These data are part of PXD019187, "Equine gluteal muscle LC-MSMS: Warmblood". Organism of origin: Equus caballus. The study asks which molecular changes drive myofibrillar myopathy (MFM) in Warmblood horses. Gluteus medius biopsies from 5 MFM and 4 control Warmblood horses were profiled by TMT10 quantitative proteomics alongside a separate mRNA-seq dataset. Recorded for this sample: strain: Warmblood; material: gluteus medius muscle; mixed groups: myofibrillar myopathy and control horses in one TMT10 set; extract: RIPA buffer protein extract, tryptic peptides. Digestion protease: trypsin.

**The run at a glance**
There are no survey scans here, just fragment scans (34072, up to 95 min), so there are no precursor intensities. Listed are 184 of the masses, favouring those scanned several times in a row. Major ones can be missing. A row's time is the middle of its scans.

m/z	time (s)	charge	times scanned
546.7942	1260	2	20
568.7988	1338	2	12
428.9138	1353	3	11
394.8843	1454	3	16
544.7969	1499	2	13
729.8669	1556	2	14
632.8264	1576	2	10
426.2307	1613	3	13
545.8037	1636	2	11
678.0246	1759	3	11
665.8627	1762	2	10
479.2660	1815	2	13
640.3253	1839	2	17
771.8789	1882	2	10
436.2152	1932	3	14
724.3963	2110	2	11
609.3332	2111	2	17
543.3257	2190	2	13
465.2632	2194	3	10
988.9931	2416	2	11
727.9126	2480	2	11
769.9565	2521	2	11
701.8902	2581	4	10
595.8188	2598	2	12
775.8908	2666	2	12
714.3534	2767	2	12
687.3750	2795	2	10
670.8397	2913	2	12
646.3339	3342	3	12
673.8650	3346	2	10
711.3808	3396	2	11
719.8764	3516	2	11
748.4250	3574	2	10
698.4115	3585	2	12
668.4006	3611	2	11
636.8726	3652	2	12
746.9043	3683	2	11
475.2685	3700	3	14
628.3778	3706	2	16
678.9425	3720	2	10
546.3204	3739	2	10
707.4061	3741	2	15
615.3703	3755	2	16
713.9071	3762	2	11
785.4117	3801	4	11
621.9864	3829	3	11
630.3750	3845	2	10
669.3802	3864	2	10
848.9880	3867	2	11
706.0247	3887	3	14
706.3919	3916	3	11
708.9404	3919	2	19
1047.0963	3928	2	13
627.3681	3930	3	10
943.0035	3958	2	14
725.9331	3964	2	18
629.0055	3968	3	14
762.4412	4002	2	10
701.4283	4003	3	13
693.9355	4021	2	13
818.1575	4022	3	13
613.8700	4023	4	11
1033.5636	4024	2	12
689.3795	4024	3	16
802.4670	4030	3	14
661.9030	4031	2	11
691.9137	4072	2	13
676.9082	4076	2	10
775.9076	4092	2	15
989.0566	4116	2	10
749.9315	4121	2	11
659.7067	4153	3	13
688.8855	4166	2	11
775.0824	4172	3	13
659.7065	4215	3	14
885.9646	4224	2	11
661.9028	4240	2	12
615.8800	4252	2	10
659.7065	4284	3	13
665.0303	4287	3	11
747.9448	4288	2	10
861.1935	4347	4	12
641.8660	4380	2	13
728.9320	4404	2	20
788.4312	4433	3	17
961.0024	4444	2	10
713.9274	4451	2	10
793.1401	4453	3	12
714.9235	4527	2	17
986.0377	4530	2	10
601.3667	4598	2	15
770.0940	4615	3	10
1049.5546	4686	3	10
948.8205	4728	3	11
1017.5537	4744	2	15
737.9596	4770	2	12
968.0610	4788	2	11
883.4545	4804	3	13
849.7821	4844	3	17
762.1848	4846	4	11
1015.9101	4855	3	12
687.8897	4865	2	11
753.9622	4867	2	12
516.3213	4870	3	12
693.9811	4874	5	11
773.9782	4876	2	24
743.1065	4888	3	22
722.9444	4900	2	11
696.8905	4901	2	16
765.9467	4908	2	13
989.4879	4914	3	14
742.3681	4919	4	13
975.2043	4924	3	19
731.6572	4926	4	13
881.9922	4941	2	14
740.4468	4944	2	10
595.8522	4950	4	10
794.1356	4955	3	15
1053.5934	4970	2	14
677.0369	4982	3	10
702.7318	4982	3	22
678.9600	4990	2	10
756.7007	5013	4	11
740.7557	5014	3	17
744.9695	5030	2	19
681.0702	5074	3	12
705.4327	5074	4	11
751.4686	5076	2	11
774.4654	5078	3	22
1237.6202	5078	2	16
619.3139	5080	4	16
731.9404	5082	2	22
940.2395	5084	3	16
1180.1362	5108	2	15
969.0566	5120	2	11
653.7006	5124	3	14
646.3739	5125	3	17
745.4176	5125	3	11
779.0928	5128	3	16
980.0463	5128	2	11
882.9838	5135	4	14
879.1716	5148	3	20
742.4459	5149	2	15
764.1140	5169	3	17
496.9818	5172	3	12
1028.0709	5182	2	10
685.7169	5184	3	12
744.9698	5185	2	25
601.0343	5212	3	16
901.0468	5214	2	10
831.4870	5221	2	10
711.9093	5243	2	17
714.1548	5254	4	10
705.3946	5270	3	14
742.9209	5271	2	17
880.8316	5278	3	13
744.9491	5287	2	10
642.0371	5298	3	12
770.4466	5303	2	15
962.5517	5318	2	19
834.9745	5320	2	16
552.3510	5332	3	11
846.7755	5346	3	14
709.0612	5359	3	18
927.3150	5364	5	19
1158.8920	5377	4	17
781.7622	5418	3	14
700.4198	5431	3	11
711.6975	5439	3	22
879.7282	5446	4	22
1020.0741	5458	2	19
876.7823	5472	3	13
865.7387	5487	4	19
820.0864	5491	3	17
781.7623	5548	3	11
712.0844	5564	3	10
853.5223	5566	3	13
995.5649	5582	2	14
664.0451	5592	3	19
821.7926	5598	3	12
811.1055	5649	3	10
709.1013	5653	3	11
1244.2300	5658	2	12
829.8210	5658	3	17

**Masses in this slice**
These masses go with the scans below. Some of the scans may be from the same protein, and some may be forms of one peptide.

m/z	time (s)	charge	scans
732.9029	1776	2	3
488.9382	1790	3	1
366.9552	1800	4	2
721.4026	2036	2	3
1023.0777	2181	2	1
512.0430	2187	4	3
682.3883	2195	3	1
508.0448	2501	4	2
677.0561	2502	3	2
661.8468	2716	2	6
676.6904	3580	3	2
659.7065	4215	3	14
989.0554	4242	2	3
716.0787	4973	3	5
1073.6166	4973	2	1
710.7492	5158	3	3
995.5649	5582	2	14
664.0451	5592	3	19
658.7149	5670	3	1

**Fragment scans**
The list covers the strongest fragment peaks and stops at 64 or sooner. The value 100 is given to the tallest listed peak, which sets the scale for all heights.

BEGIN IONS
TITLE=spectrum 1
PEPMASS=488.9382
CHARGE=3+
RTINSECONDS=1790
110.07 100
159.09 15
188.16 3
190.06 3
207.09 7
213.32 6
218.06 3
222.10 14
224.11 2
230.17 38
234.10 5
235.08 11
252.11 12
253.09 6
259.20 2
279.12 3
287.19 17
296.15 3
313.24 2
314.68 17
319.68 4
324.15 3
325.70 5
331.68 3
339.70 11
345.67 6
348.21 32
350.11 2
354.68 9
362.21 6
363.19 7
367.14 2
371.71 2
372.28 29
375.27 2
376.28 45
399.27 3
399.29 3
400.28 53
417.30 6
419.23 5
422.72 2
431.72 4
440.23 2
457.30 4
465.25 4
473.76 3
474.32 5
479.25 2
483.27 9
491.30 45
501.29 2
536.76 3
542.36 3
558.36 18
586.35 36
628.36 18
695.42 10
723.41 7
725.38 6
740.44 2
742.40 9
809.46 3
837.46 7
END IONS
Top candidate: (+229.16)-GIWHNHDK(+229.16)
Certainty: secure, 99%
Competing matches: none found
Fragment matches: y1 +K(+229.16) = 376.28, y2 +D = 491.30, y3 +H = 628.36, y3^2 = 314.68, y4 +N = 742.40, y4^2 = 371.71, y5^2 +H = 440.23, b1 +(+229.16)-G = 287.19, b2 +I = 400.28, b3 +W = 586.35, b4 +H = 723.41, b4^2 = 362.21, b5 +N = 837.46, b5^2 = 419.23, y4-NH3 = 725.38, y4-NH3^2 = 363.19, y5-NH3^2 = 431.72, b6-NH3^2 = 479.25, b7-NH3^2 = 536.76, a1 = 259.20, a2 = 372.28, a3 = 558.36, a4 = 695.42, a5 = 809.46, parent-NH3^3 = 483.27, internal HN-CO = 224.11, internal HN = 252.11, internal HD = 253.09, internal WH-CO = 296.15, internal WH = 324.15, internal NHD = 367.14, imm. H = 110.07, imm. W = 159.09, tag ion = 230.17

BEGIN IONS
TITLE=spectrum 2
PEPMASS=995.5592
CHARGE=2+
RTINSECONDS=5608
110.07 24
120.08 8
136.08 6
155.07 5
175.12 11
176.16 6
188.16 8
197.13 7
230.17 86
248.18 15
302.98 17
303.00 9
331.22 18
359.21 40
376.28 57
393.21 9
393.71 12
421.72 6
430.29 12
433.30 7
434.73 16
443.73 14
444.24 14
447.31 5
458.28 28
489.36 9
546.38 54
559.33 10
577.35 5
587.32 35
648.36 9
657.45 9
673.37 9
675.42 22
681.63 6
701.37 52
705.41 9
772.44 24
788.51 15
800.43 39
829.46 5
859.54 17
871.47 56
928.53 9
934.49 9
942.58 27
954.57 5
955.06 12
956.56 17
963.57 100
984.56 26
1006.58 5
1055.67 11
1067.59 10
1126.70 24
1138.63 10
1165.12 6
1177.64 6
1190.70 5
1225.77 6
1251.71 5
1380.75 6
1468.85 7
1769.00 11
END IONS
Top candidate: (+229.16)-EVENVAIM(+15.99)ALEGLK(+229.16)
Certainty: secure, 99%
Competing matches: none found
Fragment matches: y1 +K(+229.16) = 376.28, y2 +L = 489.36, y3 +G = 546.38, y4 +E = 675.42, y5 +L = 788.51, y6 +A = 859.54, y7 +M(+15.99) = 1006.58, y9 +AI = 1190.70, b1 +(+229.16)-E = 359.21, b2 +V = 458.28, b3 +E = 587.32, b4 +N = 701.37, b5 +V = 800.43, b6 +A = 871.47, b7 +I = 984.56, y7-CH4SO = 942.58, y8-CH4SO = 1055.67, y9-CH4SO = 1126.70, y10-CH4SO = 1225.77, y12-CH4SO = 1468.85, b8-CH4SO = 1067.59, b9-CH4SO = 1138.63, b10-CH4SO = 1251.71, b11-CH4SO = 1380.75, a1 = 331.22, a2 = 430.29, a3 = 559.33, a4 = 673.37, a5 = 772.44, a7 = 956.56, parent-CH4SO^2 = 963.57, tag ion = 230.17

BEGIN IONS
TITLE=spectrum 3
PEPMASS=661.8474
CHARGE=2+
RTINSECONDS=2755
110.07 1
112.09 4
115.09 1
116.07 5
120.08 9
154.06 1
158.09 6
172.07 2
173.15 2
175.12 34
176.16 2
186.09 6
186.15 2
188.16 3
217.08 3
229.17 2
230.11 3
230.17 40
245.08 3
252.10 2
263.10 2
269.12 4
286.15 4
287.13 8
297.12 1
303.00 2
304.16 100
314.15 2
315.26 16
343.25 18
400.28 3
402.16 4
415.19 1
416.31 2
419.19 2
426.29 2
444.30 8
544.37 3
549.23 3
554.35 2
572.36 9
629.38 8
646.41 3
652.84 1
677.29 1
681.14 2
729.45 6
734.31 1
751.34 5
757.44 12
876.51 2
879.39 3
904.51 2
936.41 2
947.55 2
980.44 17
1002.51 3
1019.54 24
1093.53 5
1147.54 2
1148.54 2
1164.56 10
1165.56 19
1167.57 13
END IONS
Top candidate: (+229.16)-ITQGQFDER
Certainty: secure, 99%
Competing matches: none found
Fragment matches: y1 +R = 175.12, y2 +E = 304.16, y3 +D = 419.19, y6 +GQF = 751.34, y7 +Q = 879.39, y8 +T = 980.44, b1 +(+229.16)-I = 343.25, b2 +T = 444.30, b3 +Q = 572.36, b4 +G = 629.38, b5 +Q = 757.44, b6 +F = 904.51, b7 +D = 1019.54, y1-NH3 = 158.09, y2-H2O = 286.15, y2-NH3 = 287.13, y3-NH3 = 402.16, y4-NH3 = 549.23, y5-NH3 = 677.29, y6-NH3 = 734.31, b2-H2O = 426.29, b3-H2O = 554.35, b7-NH3 = 1002.51, a1 = 315.26, a2 = 416.31, a3 = 544.37, a5 = 729.45, a6 = 876.51, parent-H2O^2 = 652.84, internal QG = 186.09, internal DE-CO = 217.08, internal TQ = 230.11, internal DE = 245.08, internal FD = 263.10, internal QGQ = 314.15, internal TQGQ = 415.19, imm. R-NH3 = 112.09, imm. F = 120.08, tag ion = 230.17

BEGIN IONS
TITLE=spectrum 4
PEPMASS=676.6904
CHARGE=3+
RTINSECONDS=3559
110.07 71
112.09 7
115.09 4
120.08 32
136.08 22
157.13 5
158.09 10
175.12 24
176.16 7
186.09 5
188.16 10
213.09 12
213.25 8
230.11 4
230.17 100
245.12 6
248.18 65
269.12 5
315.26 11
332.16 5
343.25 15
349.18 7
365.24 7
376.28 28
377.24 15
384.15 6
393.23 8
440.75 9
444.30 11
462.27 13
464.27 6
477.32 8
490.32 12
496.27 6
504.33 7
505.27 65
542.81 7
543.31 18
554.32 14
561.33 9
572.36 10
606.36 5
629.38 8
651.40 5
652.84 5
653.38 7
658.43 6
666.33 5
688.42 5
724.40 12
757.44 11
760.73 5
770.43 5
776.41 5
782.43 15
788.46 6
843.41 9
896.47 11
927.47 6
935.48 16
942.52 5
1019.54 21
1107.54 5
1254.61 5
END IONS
Compared with scan 3, the neutral mass is about 705.37 Da heavier. Shared peaks include that scan's b1, b2, b3, b4, b5, b7 and y1.
Top candidate: (+229.16)-ITQGQFDERYVLSSR
Certainty: secure, 99%
Competing matches: none found
Fragment matches: y1 +R = 175.12, y3 +SS = 349.18, y4 +L = 462.27, y5 +V = 561.33, y6 +Y = 724.40, y7^2 +R = 440.75, y8^2 +E = 505.27, y14^2 = 843.41, b1 +(+229.16)-I = 343.25, b2 +T = 444.30, b3 +Q = 572.36, b4 +G = 629.38, b5 +Q = 757.44, b7 +FD = 1019.54, b9^2 +ER = 652.84, b14^2 = 927.47, y1-NH3 = 158.09, y2-NH3 = 245.12, y3-NH3 = 332.16, y8-H2O^2 = 496.27, y9-NH3 = 1107.54, y10-NH3 = 1254.61, a1 = 315.26, imm. R-NH3 = 112.09, imm. F = 120.08, imm. Y = 136.08, tag ion = 230.17

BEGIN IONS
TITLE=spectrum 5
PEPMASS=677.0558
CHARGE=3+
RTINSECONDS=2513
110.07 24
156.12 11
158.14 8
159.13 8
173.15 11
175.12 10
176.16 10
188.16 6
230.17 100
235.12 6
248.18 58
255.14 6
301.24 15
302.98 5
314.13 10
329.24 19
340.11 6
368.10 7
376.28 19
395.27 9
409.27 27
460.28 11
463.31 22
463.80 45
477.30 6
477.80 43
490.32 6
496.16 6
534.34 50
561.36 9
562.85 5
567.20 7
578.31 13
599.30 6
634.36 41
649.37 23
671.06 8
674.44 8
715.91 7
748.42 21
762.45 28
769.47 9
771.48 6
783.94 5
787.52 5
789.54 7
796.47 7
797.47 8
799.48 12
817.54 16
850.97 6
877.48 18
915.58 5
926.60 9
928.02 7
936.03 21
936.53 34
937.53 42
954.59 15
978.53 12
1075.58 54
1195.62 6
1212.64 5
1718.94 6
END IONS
Top candidate: (+229.16)-VMK(+229.16)HPTDLDASK(+229.16)
Certainty: secure, 99%
Competing matches: none found
Fragment matches: y1 +K(+229.16) = 376.28, y2 +S = 463.31, y3 +A = 534.34, y4 +D = 649.37, y5 +L = 762.45, y6 +D = 877.48, y7 +T = 978.53, y8 +P = 1075.58, y9 +H = 1212.64, y11^2 +MK(+229.16) = 850.97, b1 +(+229.16)-V = 329.24, b2 +M = 460.28, b3 +K(+229.16) = 817.54, b3^2 = 409.27, b4 +H = 954.59, b4^2 = 477.80, b7^2 +PTD = 634.36, b9^2 +LD = 748.42, b10^2 +A = 783.94, y9-NH3 = 1195.62, a1 = 301.24, a3 = 789.54, a4 = 926.60, parent-H2O^3 = 671.06, internal HP = 235.12, internal PTD = 314.13, imm. H = 110.07, tag ion = 230.17

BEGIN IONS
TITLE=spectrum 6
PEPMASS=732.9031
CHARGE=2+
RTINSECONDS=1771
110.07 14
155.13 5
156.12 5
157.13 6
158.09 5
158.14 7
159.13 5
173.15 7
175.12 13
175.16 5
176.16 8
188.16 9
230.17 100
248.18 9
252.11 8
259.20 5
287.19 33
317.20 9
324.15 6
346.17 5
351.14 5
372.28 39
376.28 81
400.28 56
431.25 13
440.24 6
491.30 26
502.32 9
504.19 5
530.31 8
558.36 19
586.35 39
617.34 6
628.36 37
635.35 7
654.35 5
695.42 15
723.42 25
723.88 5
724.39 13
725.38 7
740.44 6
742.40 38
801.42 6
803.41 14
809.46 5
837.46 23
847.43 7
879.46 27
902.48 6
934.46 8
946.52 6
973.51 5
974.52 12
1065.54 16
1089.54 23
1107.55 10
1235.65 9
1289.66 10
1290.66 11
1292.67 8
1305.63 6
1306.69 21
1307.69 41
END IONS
Same neutral mass as scan 1, at another charge and at about the same time. The peaks in common include that scan's b3, b4, b5, y1, y2, y3, y4 and y5^2.
Top candidate: (+229.16)-GIWHNHDK(+229.16)
Certainty: secure, 99%
Competing matches: none found
Fragment matches: y1 +K(+229.16) = 376.28, y2 +D = 491.30, y3 +H = 628.36, y4 +N = 742.40, y5 +H = 879.46, y5^2 = 440.24, y6 +W = 1065.54, b1 +(+229.16)-G = 287.19, b2 +I = 400.28, b3 +W = 586.35, b4 +H = 723.42, b5 +N = 837.46, b6 +H = 974.52, b7 +D = 1089.54, y4-NH3 = 725.38, a1 = 259.20, a2 = 372.28, a3 = 558.36, a4 = 695.42, a5 = 809.46, a6 = 946.52, parent-NH3^2 = 724.39, internal HN = 252.11, internal WH = 324.15, internal HNHD = 504.19, imm. H = 110.07, tag ion = 230.17

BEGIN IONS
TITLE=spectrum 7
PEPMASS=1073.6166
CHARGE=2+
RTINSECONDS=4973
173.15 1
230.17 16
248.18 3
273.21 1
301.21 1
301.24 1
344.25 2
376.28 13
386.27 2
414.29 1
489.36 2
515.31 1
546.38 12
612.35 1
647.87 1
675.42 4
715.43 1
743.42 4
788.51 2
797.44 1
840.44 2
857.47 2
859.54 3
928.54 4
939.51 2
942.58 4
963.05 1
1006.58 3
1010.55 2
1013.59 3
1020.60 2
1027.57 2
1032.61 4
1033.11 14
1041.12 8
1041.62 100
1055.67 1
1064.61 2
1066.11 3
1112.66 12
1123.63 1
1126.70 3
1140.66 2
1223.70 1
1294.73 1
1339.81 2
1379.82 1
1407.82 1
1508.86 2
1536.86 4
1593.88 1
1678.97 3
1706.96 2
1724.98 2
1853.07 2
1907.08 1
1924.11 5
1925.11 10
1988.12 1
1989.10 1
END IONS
Relative to scan 2, this peptide measures about 156.11 Da heavier. The peaks in common include scan 2's y1, y2, y3, y4, y5, y6 and y7. Shifted by that mass: scan 2's b1 to 515.31 (b2 here), b3 to 743.42 (b4 here), b4 to 857.47 (b5 here), b6 to 1027.57 (b7 here), b7 to 1140.66 (b8 here).
Top candidate: (+229.16)-REVENVAIM(+15.99)ALEGLK(+229.16)
Certainty: secure, 99%
Competing matches: none found
Fragment matches: y1 +K(+229.16) = 376.28, y2 +L = 489.36, y3 +G = 546.38, y4 +E = 675.42, y5 +L = 788.51, y6 +A = 859.54, y7 +M(+15.99) = 1006.58, b1 +(+229.16)-R = 386.27, b2 +E = 515.31, b4 +VE = 743.42, b5 +N = 857.47, b7 +VA = 1027.57, b8 +I = 1140.66, y7-CH4SO = 942.58, y8-CH4SO = 1055.67, y9-CH4SO = 1126.70, y11-CH4SO = 1339.81, b5-NH3 = 840.44, b6-NH3 = 939.51, b7-NH3 = 1010.55, b8-NH3 = 1123.63, b9-CH4SO = 1223.70, b10-CH4SO = 1294.73, b11-CH4SO = 1407.82, b12-CH4SO = 1536.86, b13-CH4SO = 1593.88, b14-CH4SO = 1706.96, a4 = 715.43, a8 = 1112.66, parent-CH4SO^2 = 1041.62, parent-H2O^2 = 1064.61, tag ion = 230.17

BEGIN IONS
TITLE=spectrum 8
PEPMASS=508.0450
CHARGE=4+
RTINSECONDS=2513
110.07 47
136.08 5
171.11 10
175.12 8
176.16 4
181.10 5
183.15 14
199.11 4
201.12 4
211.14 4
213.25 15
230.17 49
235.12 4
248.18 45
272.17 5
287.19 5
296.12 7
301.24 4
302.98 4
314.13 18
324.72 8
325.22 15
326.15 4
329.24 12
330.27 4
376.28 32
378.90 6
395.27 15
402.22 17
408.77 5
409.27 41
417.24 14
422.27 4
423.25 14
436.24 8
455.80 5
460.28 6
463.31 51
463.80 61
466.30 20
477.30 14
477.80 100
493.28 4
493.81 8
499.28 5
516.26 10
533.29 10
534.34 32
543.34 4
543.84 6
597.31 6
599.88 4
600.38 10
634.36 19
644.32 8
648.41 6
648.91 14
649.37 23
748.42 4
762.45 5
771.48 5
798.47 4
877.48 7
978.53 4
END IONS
Same neutral mass as scan 5, at another charge and at about the same time. Shared peaks include scan 5's b9^2, y1, y2, y3, y4, y5, y6 and y7.
Top candidate: (+229.16)-VMK(+229.16)HPTDLDASK(+229.16)
Certainty: secure, 99%
Competing matches: none found
Fragment matches: y1 +K(+229.16) = 376.28, y2 +S = 463.31, y3 +A = 534.34, y4 +D = 649.37, y5 +L = 762.45, y6 +D = 877.48, y7 +T = 978.53, b1 +(+229.16)-V = 329.24, b2 +M = 460.28, b3^2 +K(+229.16) = 409.27, b4^2 +H = 477.80, b7^2 +PTD = 634.36, b7^3 = 423.25, b9^2 +LD = 748.42, b9^3 = 499.28, a1 = 301.24, internal PT-CO = 171.11, internal PT-H2O = 181.10, internal PT = 199.11, internal HP = 235.12, internal PTD-H2O = 296.12, internal PTD = 314.13, imm. H = 110.07, tag ion = 230.17

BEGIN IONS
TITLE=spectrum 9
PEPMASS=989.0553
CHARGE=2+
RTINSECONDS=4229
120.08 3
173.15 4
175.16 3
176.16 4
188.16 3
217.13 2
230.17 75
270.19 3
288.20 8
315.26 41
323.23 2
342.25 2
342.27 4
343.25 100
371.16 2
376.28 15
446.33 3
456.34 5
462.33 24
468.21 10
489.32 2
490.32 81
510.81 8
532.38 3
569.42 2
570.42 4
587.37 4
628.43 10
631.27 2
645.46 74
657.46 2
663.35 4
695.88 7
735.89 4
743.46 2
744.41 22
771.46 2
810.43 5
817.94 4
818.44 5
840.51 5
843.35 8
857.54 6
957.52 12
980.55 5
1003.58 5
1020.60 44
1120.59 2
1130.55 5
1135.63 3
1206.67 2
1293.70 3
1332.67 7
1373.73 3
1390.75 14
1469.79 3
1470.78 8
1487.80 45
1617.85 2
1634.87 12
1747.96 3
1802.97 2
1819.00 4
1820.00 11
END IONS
Top candidate: (+229.16)-LFPPSADYPDLRK(+229.16)
Certainty: secure, 99%
Competing matches: none found
Fragment matches: y1 +K(+229.16) = 376.28, y2 +R = 532.38, y3 +L = 645.46, y5 +PD = 857.54, y6 +Y = 1020.60, y6^2 = 510.81, y7 +D = 1135.63, y8 +A = 1206.67, y9 +S = 1293.70, y10 +P = 1390.75, y10^2 = 695.88, y11 +P = 1487.80, y11^2 = 744.41, y12 +F = 1634.87, y12^2 = 817.94, b1 +(+229.16)-L = 343.25, b2 +F = 490.32, b3 +P = 587.37, b5 +PS = 771.46, b7 +AD = 957.52, b8 +Y = 1120.59, b10 +PD = 1332.67, y3-NH3 = 628.43, y4-NH3 = 743.46, y5-NH3 = 840.51, y6-NH3 = 1003.58, y10-NH3 = 1373.73, y11-H2O = 1469.79, y11-NH3 = 1470.78, y11-NH3^2 = 735.89, y12-NH3 = 1617.85, a1 = 315.26, a2 = 462.33, parent-NH3^2 = 980.55, internal LR = 270.19, internal PSAD = 371.16, internal PPSAD = 468.21, internal PPSADY = 631.27, imm. F = 120.08, tag ion = 230.17, y12^2 isotope = 818.44

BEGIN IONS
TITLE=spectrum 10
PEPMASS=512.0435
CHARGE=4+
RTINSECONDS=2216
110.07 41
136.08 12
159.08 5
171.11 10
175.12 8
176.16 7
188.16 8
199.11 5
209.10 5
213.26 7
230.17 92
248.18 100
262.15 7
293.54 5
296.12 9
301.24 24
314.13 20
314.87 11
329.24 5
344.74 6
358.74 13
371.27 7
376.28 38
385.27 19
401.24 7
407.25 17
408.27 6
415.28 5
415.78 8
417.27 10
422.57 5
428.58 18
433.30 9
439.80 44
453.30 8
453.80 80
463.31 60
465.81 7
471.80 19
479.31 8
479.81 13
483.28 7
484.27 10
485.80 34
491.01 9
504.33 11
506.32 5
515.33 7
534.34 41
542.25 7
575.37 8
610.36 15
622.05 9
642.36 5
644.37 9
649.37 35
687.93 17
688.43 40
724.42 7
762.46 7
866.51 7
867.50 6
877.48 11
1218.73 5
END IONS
Relative to scan 8, this peptide measures about 15.99 Da heavier. Shared peaks include scan 8's b1, y1, y2, y3, y4, y5 and y6. Shifted by that mass, divided by the ion's charge: scan 8's b3^2 to 417.27, b4^2 to 485.80, b7^2 to 642.36, b7^3 to 428.58.
Top candidate: (+229.16)-VM(+15.99)K(+229.16)HPTDLDASK(+229.16)
Certainty: secure, 99%
Competing matches: none found
Fragment matches: y1 +K(+229.16) = 376.28, y2 +S = 463.31, y3 +A = 534.34, y4 +D = 649.37, y5 +L = 762.46, y6 +D = 877.48, b1 +(+229.16)-V = 329.24, b3^2 +M(+15.99)K(+229.16) = 417.27, b4^2 +H = 485.80, b7^2 +PTD = 642.36, b7^3 = 428.58, a1 = 301.24, internal PTD-H2O = 296.12, internal PTD = 314.13, internal PTDLD = 542.25, imm. H = 110.07, tag ion = 230.17

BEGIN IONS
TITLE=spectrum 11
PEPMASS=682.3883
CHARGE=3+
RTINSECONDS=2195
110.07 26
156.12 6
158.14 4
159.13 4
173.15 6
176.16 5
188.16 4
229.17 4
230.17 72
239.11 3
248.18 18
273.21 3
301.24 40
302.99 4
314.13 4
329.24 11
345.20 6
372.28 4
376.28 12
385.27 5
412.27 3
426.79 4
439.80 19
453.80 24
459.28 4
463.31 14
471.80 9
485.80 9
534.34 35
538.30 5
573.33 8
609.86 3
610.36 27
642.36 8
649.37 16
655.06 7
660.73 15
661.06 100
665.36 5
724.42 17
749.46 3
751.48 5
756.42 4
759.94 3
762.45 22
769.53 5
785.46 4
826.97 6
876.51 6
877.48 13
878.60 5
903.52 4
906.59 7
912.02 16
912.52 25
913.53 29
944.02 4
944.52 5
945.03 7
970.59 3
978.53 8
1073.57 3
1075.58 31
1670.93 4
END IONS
Same neutral mass as scan 10, at another charge and at about the same time. The peaks in common include that scan's b4^2, b7^2, y1, y2, y3, y4, y5 and y6.
Top candidate: (+229.16)-VM(+15.99)K(+229.16)HPTDLDASK(+229.16)
Certainty: secure, 99%
Competing matches: none found
Fragment matches: y1 +K(+229.16) = 376.28, y2 +S = 463.31, y3 +A = 534.34, y4 +D = 649.37, y5 +L = 762.45, y6 +D = 877.48, y7 +T = 978.53, y8 +P = 1075.58, y8^2 = 538.30, y10^2 +K(+229.16)H = 785.46, b1 +(+229.16)-V = 329.24, b4 +M(+15.99)K(+229.16)H = 970.59, b4^2 = 485.80, b7^2 +PTD = 642.36, b9^2 +LD = 756.42, b2-CH4SO = 412.27, b3-CH4SO = 769.53, b4-CH4SO = 906.59, a1 = 301.24, parent-CH4SO^3 = 661.06, internal PTD = 314.13, imm. H = 110.07, tag ion = 230.17

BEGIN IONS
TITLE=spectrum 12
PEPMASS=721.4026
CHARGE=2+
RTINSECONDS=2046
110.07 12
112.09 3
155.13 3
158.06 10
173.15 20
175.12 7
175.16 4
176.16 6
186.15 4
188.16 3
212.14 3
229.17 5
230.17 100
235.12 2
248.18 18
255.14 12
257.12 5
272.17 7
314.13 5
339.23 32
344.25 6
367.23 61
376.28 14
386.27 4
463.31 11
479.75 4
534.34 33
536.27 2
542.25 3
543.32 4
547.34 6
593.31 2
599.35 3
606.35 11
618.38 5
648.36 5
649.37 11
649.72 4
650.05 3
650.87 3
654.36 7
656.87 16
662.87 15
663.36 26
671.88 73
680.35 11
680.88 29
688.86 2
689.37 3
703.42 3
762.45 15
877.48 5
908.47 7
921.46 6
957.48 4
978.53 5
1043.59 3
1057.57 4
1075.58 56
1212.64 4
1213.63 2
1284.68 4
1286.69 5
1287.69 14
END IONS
Relative to scan 5, the neutral mass is about 587.35 Da lighter. Recurring here: scan 5's y1, y2, y3, y4, y5, y6, y7 and y8.
Top candidate: (+229.16)-HPTDLDASK(+229.16)
Certainty: secure, 99%
Competing matches: none found
Fragment matches: y1 +K(+229.16) = 376.28, y2 +S = 463.31, y3 +A = 534.34, y4 +D = 649.37, y5 +L = 762.45, y6 +D = 877.48, y7 +T = 978.53, y8 +P = 1075.58, b1 +(+229.16)-H = 367.23, b4 +PTD = 680.35, b6 +LD = 908.47, y8-H2O = 1057.57, a1 = 339.23, internal PTD = 314.13, internal PTDLD = 542.25, imm. H = 110.07, tag ion = 230.17

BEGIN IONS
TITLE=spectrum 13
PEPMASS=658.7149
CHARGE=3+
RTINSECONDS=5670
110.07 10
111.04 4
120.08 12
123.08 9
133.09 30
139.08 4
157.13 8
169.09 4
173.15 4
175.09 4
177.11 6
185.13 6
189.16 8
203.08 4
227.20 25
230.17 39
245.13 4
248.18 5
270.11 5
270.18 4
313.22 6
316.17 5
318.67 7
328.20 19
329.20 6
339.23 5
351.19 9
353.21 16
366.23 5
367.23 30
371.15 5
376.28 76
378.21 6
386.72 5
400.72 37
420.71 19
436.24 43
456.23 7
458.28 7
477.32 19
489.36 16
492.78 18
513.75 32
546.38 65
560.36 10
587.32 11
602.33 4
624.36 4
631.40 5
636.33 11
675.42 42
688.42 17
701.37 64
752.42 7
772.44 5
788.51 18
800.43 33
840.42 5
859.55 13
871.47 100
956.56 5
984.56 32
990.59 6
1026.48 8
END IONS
Relative to scan 2, the neutral mass is about 15.98 Da lighter. Recurring here: scan 2's b6, b7, y1, y2, y3, y4, y5 and y6. Shifted by that mass: scan 2's y7 to 990.59.
Top candidate: (+229.16)-EVENVAIMALEGLK(+229.16)
Certainty: secure, 99%
Competing matches: none found
Fragment matches: y1 +K(+229.16) = 376.28, y2 +L = 489.36, y3 +G = 546.38, y4 +E = 675.42, y5 +L = 788.51, y6 +A = 859.55, y7 +M = 990.59, b2 +(+229.16)-EV = 458.28, b3 +E = 587.32, b4 +N = 701.37, b5 +V = 800.43, b6 +A = 871.47, b7 +I = 984.56, a5 = 772.44, a7 = 956.56, internal AI-CO = 157.13, internal MA-CO = 175.09, internal AI = 185.13, internal MA = 203.08, internal IM = 245.13, internal AIM = 316.17, tag ion = 230.17
Probable co-eluting peptide: (+229.16)-HPGDFGADAQGAM(+15.99)TK(+229.16)/3 at m/z 659.67, with y2 = 477.32, y3 = 624.36, b4 = 636.33, y5 = 752.42, b6 = 840.42, b8 = 1026.48

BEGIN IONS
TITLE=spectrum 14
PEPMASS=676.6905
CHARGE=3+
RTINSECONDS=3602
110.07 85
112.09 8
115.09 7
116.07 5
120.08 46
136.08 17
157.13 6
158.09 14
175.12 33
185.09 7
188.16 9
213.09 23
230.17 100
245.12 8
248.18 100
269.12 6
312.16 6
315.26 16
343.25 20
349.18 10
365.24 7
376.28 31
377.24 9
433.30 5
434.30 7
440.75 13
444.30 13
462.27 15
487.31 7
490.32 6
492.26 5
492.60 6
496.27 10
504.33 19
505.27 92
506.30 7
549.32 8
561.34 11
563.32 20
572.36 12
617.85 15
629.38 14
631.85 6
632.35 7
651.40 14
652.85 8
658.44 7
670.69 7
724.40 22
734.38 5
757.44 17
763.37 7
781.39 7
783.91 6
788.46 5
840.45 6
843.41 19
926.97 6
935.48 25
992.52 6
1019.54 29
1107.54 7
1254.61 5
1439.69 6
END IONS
The same precursor as scan 4. Recurring here: scan 4's y1, y3, y4, y5, y6, y7^2, y8^2 and y14^2.
Top candidate: (+229.16)-ITQGQFDERYVLSSR
Certainty: secure, 99%
Competing matches: none found
Fragment matches: y1 +R = 175.12, y3 +SS = 349.18, y4 +L = 462.27, y5 +V = 561.34, y6 +Y = 724.40, y7^2 +R = 440.75, y8^2 +E = 505.27, y14^2 = 843.41, b1 +(+229.16)-I = 343.25, b2 +T = 444.30, b3 +Q = 572.36, b4 +G = 629.38, b5 +Q = 757.44, b7 +FD = 1019.54, b9^2 +ER = 652.85, b10^2 +Y = 734.38, b11^2 +V = 783.91, b12^2 +L = 840.45, y1-NH3 = 158.09, y2-NH3 = 245.12, y8-NH3 = 992.52, y8-H2O^2 = 496.27, y9-NH3 = 1107.54, y10-NH3 = 1254.61, y12-NH3 = 1439.69, a1 = 315.26, parent-H2O^3 = 670.69, imm. R-NH3 = 112.09, imm. F = 120.08, imm. Y = 136.08, tag ion = 230.17

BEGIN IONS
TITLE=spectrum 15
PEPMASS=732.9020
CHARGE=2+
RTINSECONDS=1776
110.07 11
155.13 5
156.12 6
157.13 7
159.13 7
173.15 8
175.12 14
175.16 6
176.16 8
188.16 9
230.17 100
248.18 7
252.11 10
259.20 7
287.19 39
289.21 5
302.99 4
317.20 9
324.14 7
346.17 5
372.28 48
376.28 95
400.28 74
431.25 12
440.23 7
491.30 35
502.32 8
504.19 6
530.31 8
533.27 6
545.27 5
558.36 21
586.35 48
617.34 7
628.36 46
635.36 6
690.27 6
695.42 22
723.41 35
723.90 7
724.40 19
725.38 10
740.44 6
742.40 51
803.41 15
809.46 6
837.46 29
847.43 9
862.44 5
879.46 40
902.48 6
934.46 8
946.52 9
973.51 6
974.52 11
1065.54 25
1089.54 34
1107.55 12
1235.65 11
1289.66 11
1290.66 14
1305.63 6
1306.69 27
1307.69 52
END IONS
The same precursor as scan 6 and at about the same time. Shared peaks include that scan's b7, y1, y2, y3, y4, y5, y5^2 and y6.
Top candidate: (+229.16)-GIWHNHDK(+229.16)
Certainty: secure, 99%
Competing matches: none found
Fragment matches: y1 +K(+229.16) = 376.28, y2 +D = 491.30, y3 +H = 628.36, y4 +N = 742.40, y5 +H = 879.46, y5^2 = 440.23, y6 +W = 1065.54, y6^2 = 533.27, b1 +(+229.16)-G = 287.19, b2 +I = 400.28, b3 +W = 586.35, b4 +H = 723.41, b5 +N = 837.46, b6 +H = 974.52, b7 +D = 1089.54, b7^2 = 545.27, y4-NH3 = 725.38, y5-NH3 = 862.44, a1 = 259.20, a2 = 372.28, a3 = 558.36, a4 = 695.42, a5 = 809.46, a6 = 946.52, parent-H2O^2 = 723.90, parent-NH3^2 = 724.40, internal HN = 252.11, internal WH = 324.14, internal HNHD = 504.19, imm. H = 110.07, tag ion = 230.17

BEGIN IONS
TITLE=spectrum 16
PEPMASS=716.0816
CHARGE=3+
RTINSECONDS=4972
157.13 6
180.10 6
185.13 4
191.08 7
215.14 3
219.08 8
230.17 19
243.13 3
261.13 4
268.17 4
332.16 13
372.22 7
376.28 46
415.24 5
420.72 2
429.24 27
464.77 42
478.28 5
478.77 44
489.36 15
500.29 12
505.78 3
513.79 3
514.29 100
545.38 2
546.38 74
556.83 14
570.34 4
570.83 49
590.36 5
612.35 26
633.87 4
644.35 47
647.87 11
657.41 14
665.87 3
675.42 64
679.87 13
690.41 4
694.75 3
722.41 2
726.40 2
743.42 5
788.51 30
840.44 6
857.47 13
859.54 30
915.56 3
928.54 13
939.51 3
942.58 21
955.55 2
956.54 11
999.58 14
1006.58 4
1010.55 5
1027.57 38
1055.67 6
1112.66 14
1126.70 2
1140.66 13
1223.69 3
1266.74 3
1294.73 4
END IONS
The same neutral mass as scan 7, at another charge and at about the same time. The peaks in common include scan 7's b8, y1, y2, y3, y4, y5, y6 and y7.
Top candidate: (+229.16)-REVENVAIM(+15.99)ALEGLK(+229.16)
Certainty: secure, 99%
Competing matches: none found
Fragment matches: y1 +K(+229.16) = 376.28, y2 +L = 489.36, y3 +G = 546.38, y4 +E = 675.42, y5 +L = 788.51, y6 +A = 859.54, y7 +M(+15.99) = 1006.58, b4 = 743.42, b4^2 = 372.22, b5 +N = 857.47, b5^2 = 429.24, b6 +V = 956.54, b6^2 = 478.77, b7 +A = 1027.57, b7^2 = 514.29, b8 +I = 1140.66, b8^2 = 570.83, b9^2 +M(+15.99) = 644.35, b10^2 +A = 679.87, y4-H2O = 657.41, y7-CH4SO = 942.58, y8-CH4SO = 1055.67, y9-CH4SO = 1126.70, b4-NH3 = 726.40, b5-NH3 = 840.44, b5-NH3^2 = 420.72, b6-NH3 = 939.51, b7-NH3 = 1010.55, b7-NH3^2 = 505.78, b9-CH4SO = 1223.69, b10-CH4SO = 1294.73, a6 = 928.54, a7 = 999.58, a8 = 1112.66, parent-CH4SO^3 = 694.75, internal AI-CO = 157.13, internal AI = 185.13, internal M(+15.99)A-CO = 191.08, internal LE-CO = 215.14, internal M(+15.99)A = 219.08, internal LE = 243.13, internal IM(+15.99) = 261.13, internal AIM(+15.99) = 332.16, tag ion = 230.17

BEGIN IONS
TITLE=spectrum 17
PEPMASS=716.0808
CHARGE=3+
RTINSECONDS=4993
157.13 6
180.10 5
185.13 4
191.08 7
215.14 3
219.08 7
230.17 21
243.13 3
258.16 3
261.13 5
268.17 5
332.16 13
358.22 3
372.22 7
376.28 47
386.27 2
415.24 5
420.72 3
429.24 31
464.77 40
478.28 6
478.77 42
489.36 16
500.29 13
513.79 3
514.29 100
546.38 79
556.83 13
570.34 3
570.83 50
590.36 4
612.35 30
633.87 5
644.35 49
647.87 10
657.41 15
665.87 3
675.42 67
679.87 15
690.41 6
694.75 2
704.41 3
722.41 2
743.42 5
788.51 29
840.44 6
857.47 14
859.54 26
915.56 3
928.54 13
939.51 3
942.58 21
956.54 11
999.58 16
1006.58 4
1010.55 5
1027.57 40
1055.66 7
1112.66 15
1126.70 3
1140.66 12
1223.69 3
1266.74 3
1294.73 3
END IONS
Same neutral mass as scan 7, in a different charge state and at about the same time. Recurring here: scan 7's b8, y1, y2, y3, y4, y5, y6 and y7.
Top candidate: (+229.16)-REVENVAIM(+15.99)ALEGLK(+229.16)
Certainty: secure, 99%
Competing matches: none found
Fragment matches: y1 +K(+229.16) = 376.28, y2 +L = 489.36, y3 +G = 546.38, y4 +E = 675.42, y5 +L = 788.51, y6 +A = 859.54, y7 +M(+15.99) = 1006.58, b1 +(+229.16)-R = 386.27, b2^2 +E = 258.16, b4 +VE = 743.42, b4^2 = 372.22, b5 +N = 857.47, b5^2 = 429.24, b6 +V = 956.54, b6^2 = 478.77, b7 +A = 1027.57, b7^2 = 514.29, b8 +I = 1140.66, b8^2 = 570.83, b9^2 +M(+15.99) = 644.35, b10^2 +A = 679.87, y4-H2O = 657.41, y7-CH4SO = 942.58, y8-CH4SO = 1055.66, y9-CH4SO = 1126.70, b5-NH3 = 840.44, b5-NH3^2 = 420.72, b6-NH3 = 939.51, b7-NH3 = 1010.55, b9-CH4SO = 1223.69, b10-CH4SO = 1294.73, a6 = 928.54, a7 = 999.58, a8 = 1112.66, parent-CH4SO^3 = 694.75, internal AI-CO = 157.13, internal AI = 185.13, internal M(+15.99)A-CO = 191.08, internal LE-CO = 215.14, internal M(+15.99)A = 219.08, internal LE = 243.13, internal IM(+15.99) = 261.13, internal AIM(+15.99) = 332.16, tag ion = 230.17

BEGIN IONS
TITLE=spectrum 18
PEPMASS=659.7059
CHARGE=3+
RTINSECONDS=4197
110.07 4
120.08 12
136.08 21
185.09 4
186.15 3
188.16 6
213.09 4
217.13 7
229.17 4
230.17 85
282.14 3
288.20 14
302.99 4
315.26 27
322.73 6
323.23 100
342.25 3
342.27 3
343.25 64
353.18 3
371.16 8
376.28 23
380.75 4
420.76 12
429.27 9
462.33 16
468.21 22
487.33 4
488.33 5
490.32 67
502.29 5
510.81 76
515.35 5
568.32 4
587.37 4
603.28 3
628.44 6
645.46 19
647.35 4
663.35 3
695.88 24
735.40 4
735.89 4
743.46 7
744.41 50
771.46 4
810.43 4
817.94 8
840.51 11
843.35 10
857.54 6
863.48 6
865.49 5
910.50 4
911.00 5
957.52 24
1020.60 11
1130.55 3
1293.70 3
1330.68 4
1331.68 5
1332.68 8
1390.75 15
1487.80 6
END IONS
Same neutral mass as scan 9, in a different charge state. The peaks in common include scan 9's y6, y6^2, y9, y10, y10^2, y11, y11^2 and y12^2.
Top candidate: (+229.16)-LFPPSADYPDLRK(+229.16)
Certainty: secure, 99%
Competing matches: none found
Fragment matches: y1 +K(+229.16) = 376.28, y3 +LR = 645.46, y3^2 = 323.23, y4^2 +D = 380.75, y5 +P = 857.54, y5^2 = 429.27, y6 +Y = 1020.60, y6^2 = 510.81, y7^2 +D = 568.32, y9 +SA = 1293.70, y9^2 = 647.35, y10 +P = 1390.75, y10^2 = 695.88, y11 +P = 1487.80, y11^2 = 744.41, y12^2 +F = 817.94, b1 +(+229.16)-L = 343.25, b2 +F = 490.32, b3 +P = 587.37, b5 +PS = 771.46, b7 +AD = 957.52, y2-NH3 = 515.35, y3-NH3 = 628.44, y4-NH3 = 743.46, y5-NH3 = 840.51, y5-NH3^2 = 420.76, y6-NH3^2 = 502.29, y11-H2O^2 = 735.40, y11-NH3^2 = 735.89, a1 = 315.26, a2 = 462.33, internal PS = 185.09, internal PD = 213.09, internal PPS = 282.14, internal PPSA = 353.18, internal PSAD = 371.16, internal PPSAD = 468.21, imm. F = 120.08, imm. Y = 136.08, tag ion = 230.17

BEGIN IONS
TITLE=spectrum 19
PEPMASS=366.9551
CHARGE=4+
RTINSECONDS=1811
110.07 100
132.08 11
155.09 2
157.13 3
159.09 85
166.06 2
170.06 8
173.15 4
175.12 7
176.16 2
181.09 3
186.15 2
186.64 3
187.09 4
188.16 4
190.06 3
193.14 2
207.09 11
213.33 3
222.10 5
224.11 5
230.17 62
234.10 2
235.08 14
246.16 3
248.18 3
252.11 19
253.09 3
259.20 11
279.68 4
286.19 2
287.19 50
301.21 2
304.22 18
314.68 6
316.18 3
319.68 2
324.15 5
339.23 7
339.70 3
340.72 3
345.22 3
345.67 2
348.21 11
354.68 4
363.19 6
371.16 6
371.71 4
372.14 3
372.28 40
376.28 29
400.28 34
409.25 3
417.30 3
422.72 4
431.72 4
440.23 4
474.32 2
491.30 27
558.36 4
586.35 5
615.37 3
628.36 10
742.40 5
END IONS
The same neutral mass as scan 6, at another charge. Recurring here: scan 6's b1, b2, b3, y1, y2, y3, y4 and y5^2.
Top candidate: (+229.16)-GIWHNHDK(+229.16)
Certainty: secure, 99%
Competing matches: none found
Fragment matches: y1 +K(+229.16) = 376.28, y2 +D = 491.30, y2^2 = 246.16, y3 +H = 628.36, y3^2 = 314.68, y4 +N = 742.40, y4^2 = 371.71, y5^2 +H = 440.23, b1 +(+229.16)-G = 287.19, b2 +I = 400.28, b3 +W = 586.35, y4-NH3^2 = 363.19, y5-NH3^2 = 431.72, a1 = 259.20, a2 = 372.28, a3 = 558.36, internal HN-CO = 224.11, internal HN = 252.11, internal HD = 253.09, internal WH = 324.15, imm. H = 110.07, imm. W = 159.09, tag ion = 230.17

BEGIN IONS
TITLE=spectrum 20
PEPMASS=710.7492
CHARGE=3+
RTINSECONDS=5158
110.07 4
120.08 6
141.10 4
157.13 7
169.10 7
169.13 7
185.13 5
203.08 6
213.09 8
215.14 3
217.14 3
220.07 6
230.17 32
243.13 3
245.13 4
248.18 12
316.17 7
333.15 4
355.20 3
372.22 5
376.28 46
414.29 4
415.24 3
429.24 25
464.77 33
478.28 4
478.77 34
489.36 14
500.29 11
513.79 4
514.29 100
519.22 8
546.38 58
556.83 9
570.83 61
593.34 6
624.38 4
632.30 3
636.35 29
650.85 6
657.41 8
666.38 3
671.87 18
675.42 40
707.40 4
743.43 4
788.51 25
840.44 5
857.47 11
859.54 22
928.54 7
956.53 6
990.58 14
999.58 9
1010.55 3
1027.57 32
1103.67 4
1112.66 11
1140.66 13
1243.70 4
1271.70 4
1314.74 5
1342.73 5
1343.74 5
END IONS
Compared with scan 7, the neutral mass is about 15.99 Da lighter. The peaks in common include scan 7's b7, b8, y1, y2, y3, y4, y5 and y6. Moved by the same mass: scan 7's y7 to 990.58.
Top candidate: (+229.16)-REVENVAIMALEGLK(+229.16)
Certainty: secure, 99%
Competing matches: none found
Fragment matches: y1 +K(+229.16) = 376.28, y2 +L = 489.36, y3 +G = 546.38, y4 +E = 675.42, y5 +L = 788.51, y6 +A = 859.54, y7 +M = 990.58, y8 +I = 1103.67, b4 = 743.43, b4^2 = 372.22, b5 +N = 857.47, b5^2 = 429.24, b6 +V = 956.53, b6^2 = 478.77, b7 +A = 1027.57, b7^2 = 514.29, b8 +I = 1140.66, b8^2 = 570.83, b9 +M = 1271.70, b9^2 = 636.35, b10 +A = 1342.73, b10^2 = 671.87, y4-H2O = 657.41, b5-NH3 = 840.44, b7-NH3 = 1010.55, a6 = 928.54, a7 = 999.58, a8 = 1112.66, a9 = 1243.70, a10 = 1314.74, internal AI-CO = 157.13, internal AI = 185.13, internal MA = 203.08, internal LE-CO = 215.14, internal IM-CO = 217.14, internal LE = 243.13, internal IM = 245.13, internal AIM = 316.17, internal VAIM = 415.24, tag ion = 230.17, b10 isotope = 1343.74

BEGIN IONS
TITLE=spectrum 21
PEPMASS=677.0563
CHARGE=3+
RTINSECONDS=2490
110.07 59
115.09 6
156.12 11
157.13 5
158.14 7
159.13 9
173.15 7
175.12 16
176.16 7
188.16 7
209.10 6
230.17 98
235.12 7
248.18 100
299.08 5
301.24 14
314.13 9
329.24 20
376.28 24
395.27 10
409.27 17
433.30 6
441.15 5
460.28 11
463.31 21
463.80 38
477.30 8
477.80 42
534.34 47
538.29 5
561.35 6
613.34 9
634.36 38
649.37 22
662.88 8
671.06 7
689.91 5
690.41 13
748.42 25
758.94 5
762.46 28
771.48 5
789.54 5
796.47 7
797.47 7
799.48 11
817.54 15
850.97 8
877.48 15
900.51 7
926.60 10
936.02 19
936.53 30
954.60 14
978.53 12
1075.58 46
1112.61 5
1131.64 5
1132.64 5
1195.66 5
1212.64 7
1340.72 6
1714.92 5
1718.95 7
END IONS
The same precursor as scan 5 and at about the same time. The peaks in common include that scan's y3, y4, y5, y6, y7, y8, y9 and y11^2.
Top candidate: (+229.16)-VMK(+229.16)HPTDLDASK(+229.16)
Certainty: secure, 99%
Competing matches: none found
Fragment matches: y1 +K(+229.16) = 376.28, y2 +S = 463.31, y3 +A = 534.34, y4 +D = 649.37, y5 +L = 762.46, y6 +D = 877.48, y7 +T = 978.53, y8 +P = 1075.58, y8^2 = 538.29, y9 +H = 1212.64, y11^2 +MK(+229.16) = 850.97, b1 +(+229.16)-V = 329.24, b2 +M = 460.28, b3 +K(+229.16) = 817.54, b3^2 = 409.27, b4 +H = 954.60, b4^2 = 477.80, b7^2 +PTD = 634.36, b9^2 +LD = 748.42, a1 = 301.24, a3 = 789.54, a4 = 926.60, parent-H2O^3 = 671.06, internal HP = 235.12, internal PTD = 314.13, imm. H = 110.07, tag ion = 230.17

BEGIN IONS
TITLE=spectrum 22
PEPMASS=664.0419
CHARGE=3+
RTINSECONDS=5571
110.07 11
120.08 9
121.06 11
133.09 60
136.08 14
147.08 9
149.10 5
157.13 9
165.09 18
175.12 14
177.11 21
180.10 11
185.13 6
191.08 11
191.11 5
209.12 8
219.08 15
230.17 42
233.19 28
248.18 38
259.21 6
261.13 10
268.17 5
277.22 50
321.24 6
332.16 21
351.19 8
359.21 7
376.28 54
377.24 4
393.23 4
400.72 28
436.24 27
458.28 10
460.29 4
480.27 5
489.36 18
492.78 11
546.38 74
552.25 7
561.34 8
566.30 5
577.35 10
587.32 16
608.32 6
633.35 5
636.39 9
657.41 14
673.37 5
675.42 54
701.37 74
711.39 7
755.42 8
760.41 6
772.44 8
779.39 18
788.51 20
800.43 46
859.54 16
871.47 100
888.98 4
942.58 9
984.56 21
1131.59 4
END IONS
Same neutral mass as scan 2, at another charge. Shared peaks include scan 2's b6, b7, y1, y2, y3, y4, y5 and y6.
Top candidate: (+229.16)-EVENVAIM(+15.99)ALEGLK(+229.16)
Certainty: secure, 99%
Competing matches: none found
Fragment matches: y1 +K(+229.16) = 376.28, y2 +L = 489.36, y3 +G = 546.38, y4 +E = 675.42, y5 +L = 788.51, y6 +A = 859.54, b1 +(+229.16)-E = 359.21, b2 +V = 458.28, b3 +E = 587.32, b4 +N = 701.37, b5 +V = 800.43, b6 +A = 871.47, b7 +I = 984.56, b8 +M(+15.99) = 1131.59, y4-H2O = 657.41, y7-CH4SO = 942.58, a4 = 673.37, a5 = 772.44, internal AI-CO = 157.13, internal AI = 185.13, internal M(+15.99)A-CO = 191.08, internal M(+15.99)A = 219.08, internal IM(+15.99) = 261.13, internal AIM(+15.99) = 332.16, tag ion = 230.17

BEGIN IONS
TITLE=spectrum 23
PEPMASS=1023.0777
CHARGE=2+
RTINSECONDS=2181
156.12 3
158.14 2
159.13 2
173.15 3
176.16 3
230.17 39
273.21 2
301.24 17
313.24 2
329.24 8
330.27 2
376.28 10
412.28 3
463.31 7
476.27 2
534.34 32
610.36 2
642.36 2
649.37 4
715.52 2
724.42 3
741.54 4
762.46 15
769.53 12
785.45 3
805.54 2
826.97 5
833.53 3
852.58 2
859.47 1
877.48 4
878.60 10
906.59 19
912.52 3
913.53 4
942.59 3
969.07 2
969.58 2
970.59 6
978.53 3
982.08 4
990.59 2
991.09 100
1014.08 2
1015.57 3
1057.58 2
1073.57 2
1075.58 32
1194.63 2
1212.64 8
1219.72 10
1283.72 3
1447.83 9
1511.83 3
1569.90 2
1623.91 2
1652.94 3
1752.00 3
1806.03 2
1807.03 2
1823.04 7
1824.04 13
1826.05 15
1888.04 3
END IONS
The same neutral mass as scan 11, in a different charge state and at about the same time. Recurring here: scan 11's y2, y3, y4, y5, y6, y7, y8 and y10^2.
Top candidate: (+229.16)-VM(+15.99)K(+229.16)HPTDLDASK(+229.16)
Certainty: secure, 99%
Competing matches: none found
Fragment matches: y1 +K(+229.16) = 376.28, y2 +S = 463.31, y3 +A = 534.34, y4 +D = 649.37, y5 +L = 762.46, y6 +D = 877.48, y7 +T = 978.53, y8 +P = 1075.58, y9 +H = 1212.64, y10 +K(+229.16) = 1569.90, y10^2 = 785.45, b1 +(+229.16)-V = 329.24, b2 +M(+15.99) = 476.27, b3 +K(+229.16) = 833.53, b4 +H = 970.59, b7 +PTD = 1283.72, b7^2 = 642.36, b9 +LD = 1511.83, y6-H2O = 859.47, y8-H2O = 1057.58, y9-H2O = 1194.63, y11-CH4SO = 1652.94, b2-CH4SO = 412.28, b3-CH4SO = 769.53, b4-CH4SO = 906.59, b7-CH4SO = 1219.72, b9-CH4SO = 1447.83, a1 = 301.24, a3 = 805.54, a4 = 942.59, parent-CH4SO^2 = 991.09, parent-H2O^2 = 1014.08, tag ion = 230.17

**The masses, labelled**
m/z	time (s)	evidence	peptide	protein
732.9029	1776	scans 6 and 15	(+229.16)-GIWHNHDK(+229.16)	CKMT2
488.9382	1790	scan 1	(+229.16)-GIWHNHDK(+229.16)	CKMT2
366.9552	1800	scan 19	(+229.16)-GIWHNHDK(+229.16)	CKMT2
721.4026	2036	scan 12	(+229.16)-HPTDLDASK(+229.16)	CKMT2
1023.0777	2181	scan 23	(+229.16)-VM(+15.99)K(+229.16)HPTDLDASK(+229.16)	CKMT2
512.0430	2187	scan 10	(+229.16)-VM(+15.99)K(+229.16)HPTDLDASK(+229.16)	CKMT2
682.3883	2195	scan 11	(+229.16)-VM(+15.99)K(+229.16)HPTDLDASK(+229.16)	CKMT2
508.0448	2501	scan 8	(+229.16)-VMK(+229.16)HPTDLDASK(+229.16)	CKMT2
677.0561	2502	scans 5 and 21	(+229.16)-VMK(+229.16)HPTDLDASK(+229.16)	CKMT2
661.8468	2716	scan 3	(+229.16)-ITQGQFDER	CKMT2
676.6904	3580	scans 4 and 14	(+229.16)-ITQGQFDERYVLSSR	CKMT2
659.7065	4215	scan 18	(+229.16)-LFPPSADYPDLRK(+229.16)	CKMT2
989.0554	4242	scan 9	(+229.16)-LFPPSADYPDLRK(+229.16)	CKMT2
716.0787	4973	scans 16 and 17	(+229.16)-REVENVAIM(+15.99)ALEGLK(+229.16)	CKMT2
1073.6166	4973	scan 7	(+229.16)-REVENVAIM(+15.99)ALEGLK(+229.16)	CKMT2
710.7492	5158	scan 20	(+229.16)-REVENVAIMALEGLK(+229.16)	CKMT2
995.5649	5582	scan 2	(+229.16)-EVENVAIM(+15.99)ALEGLK(+229.16)	CKMT2
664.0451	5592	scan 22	(+229.16)-EVENVAIM(+15.99)ALEGLK(+229.16)	CKMT2
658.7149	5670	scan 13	(+229.16)-EVENVAIMALEGLK(+229.16)	CKMT2

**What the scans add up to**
- Scans 1, 2, 3, 4, 5, 6, 7, 8, 9, 10, 11, 12, 13, 14, 15, 16, 17, 18, 19, 20, 21, 22 and 23: 8 peptides of Creatine kinase S-type, mitochondrial (CKMT2, F6X8T2). These scans cover residues 195-207, 286-312, 334-348 and 398-405 of its 567 residues.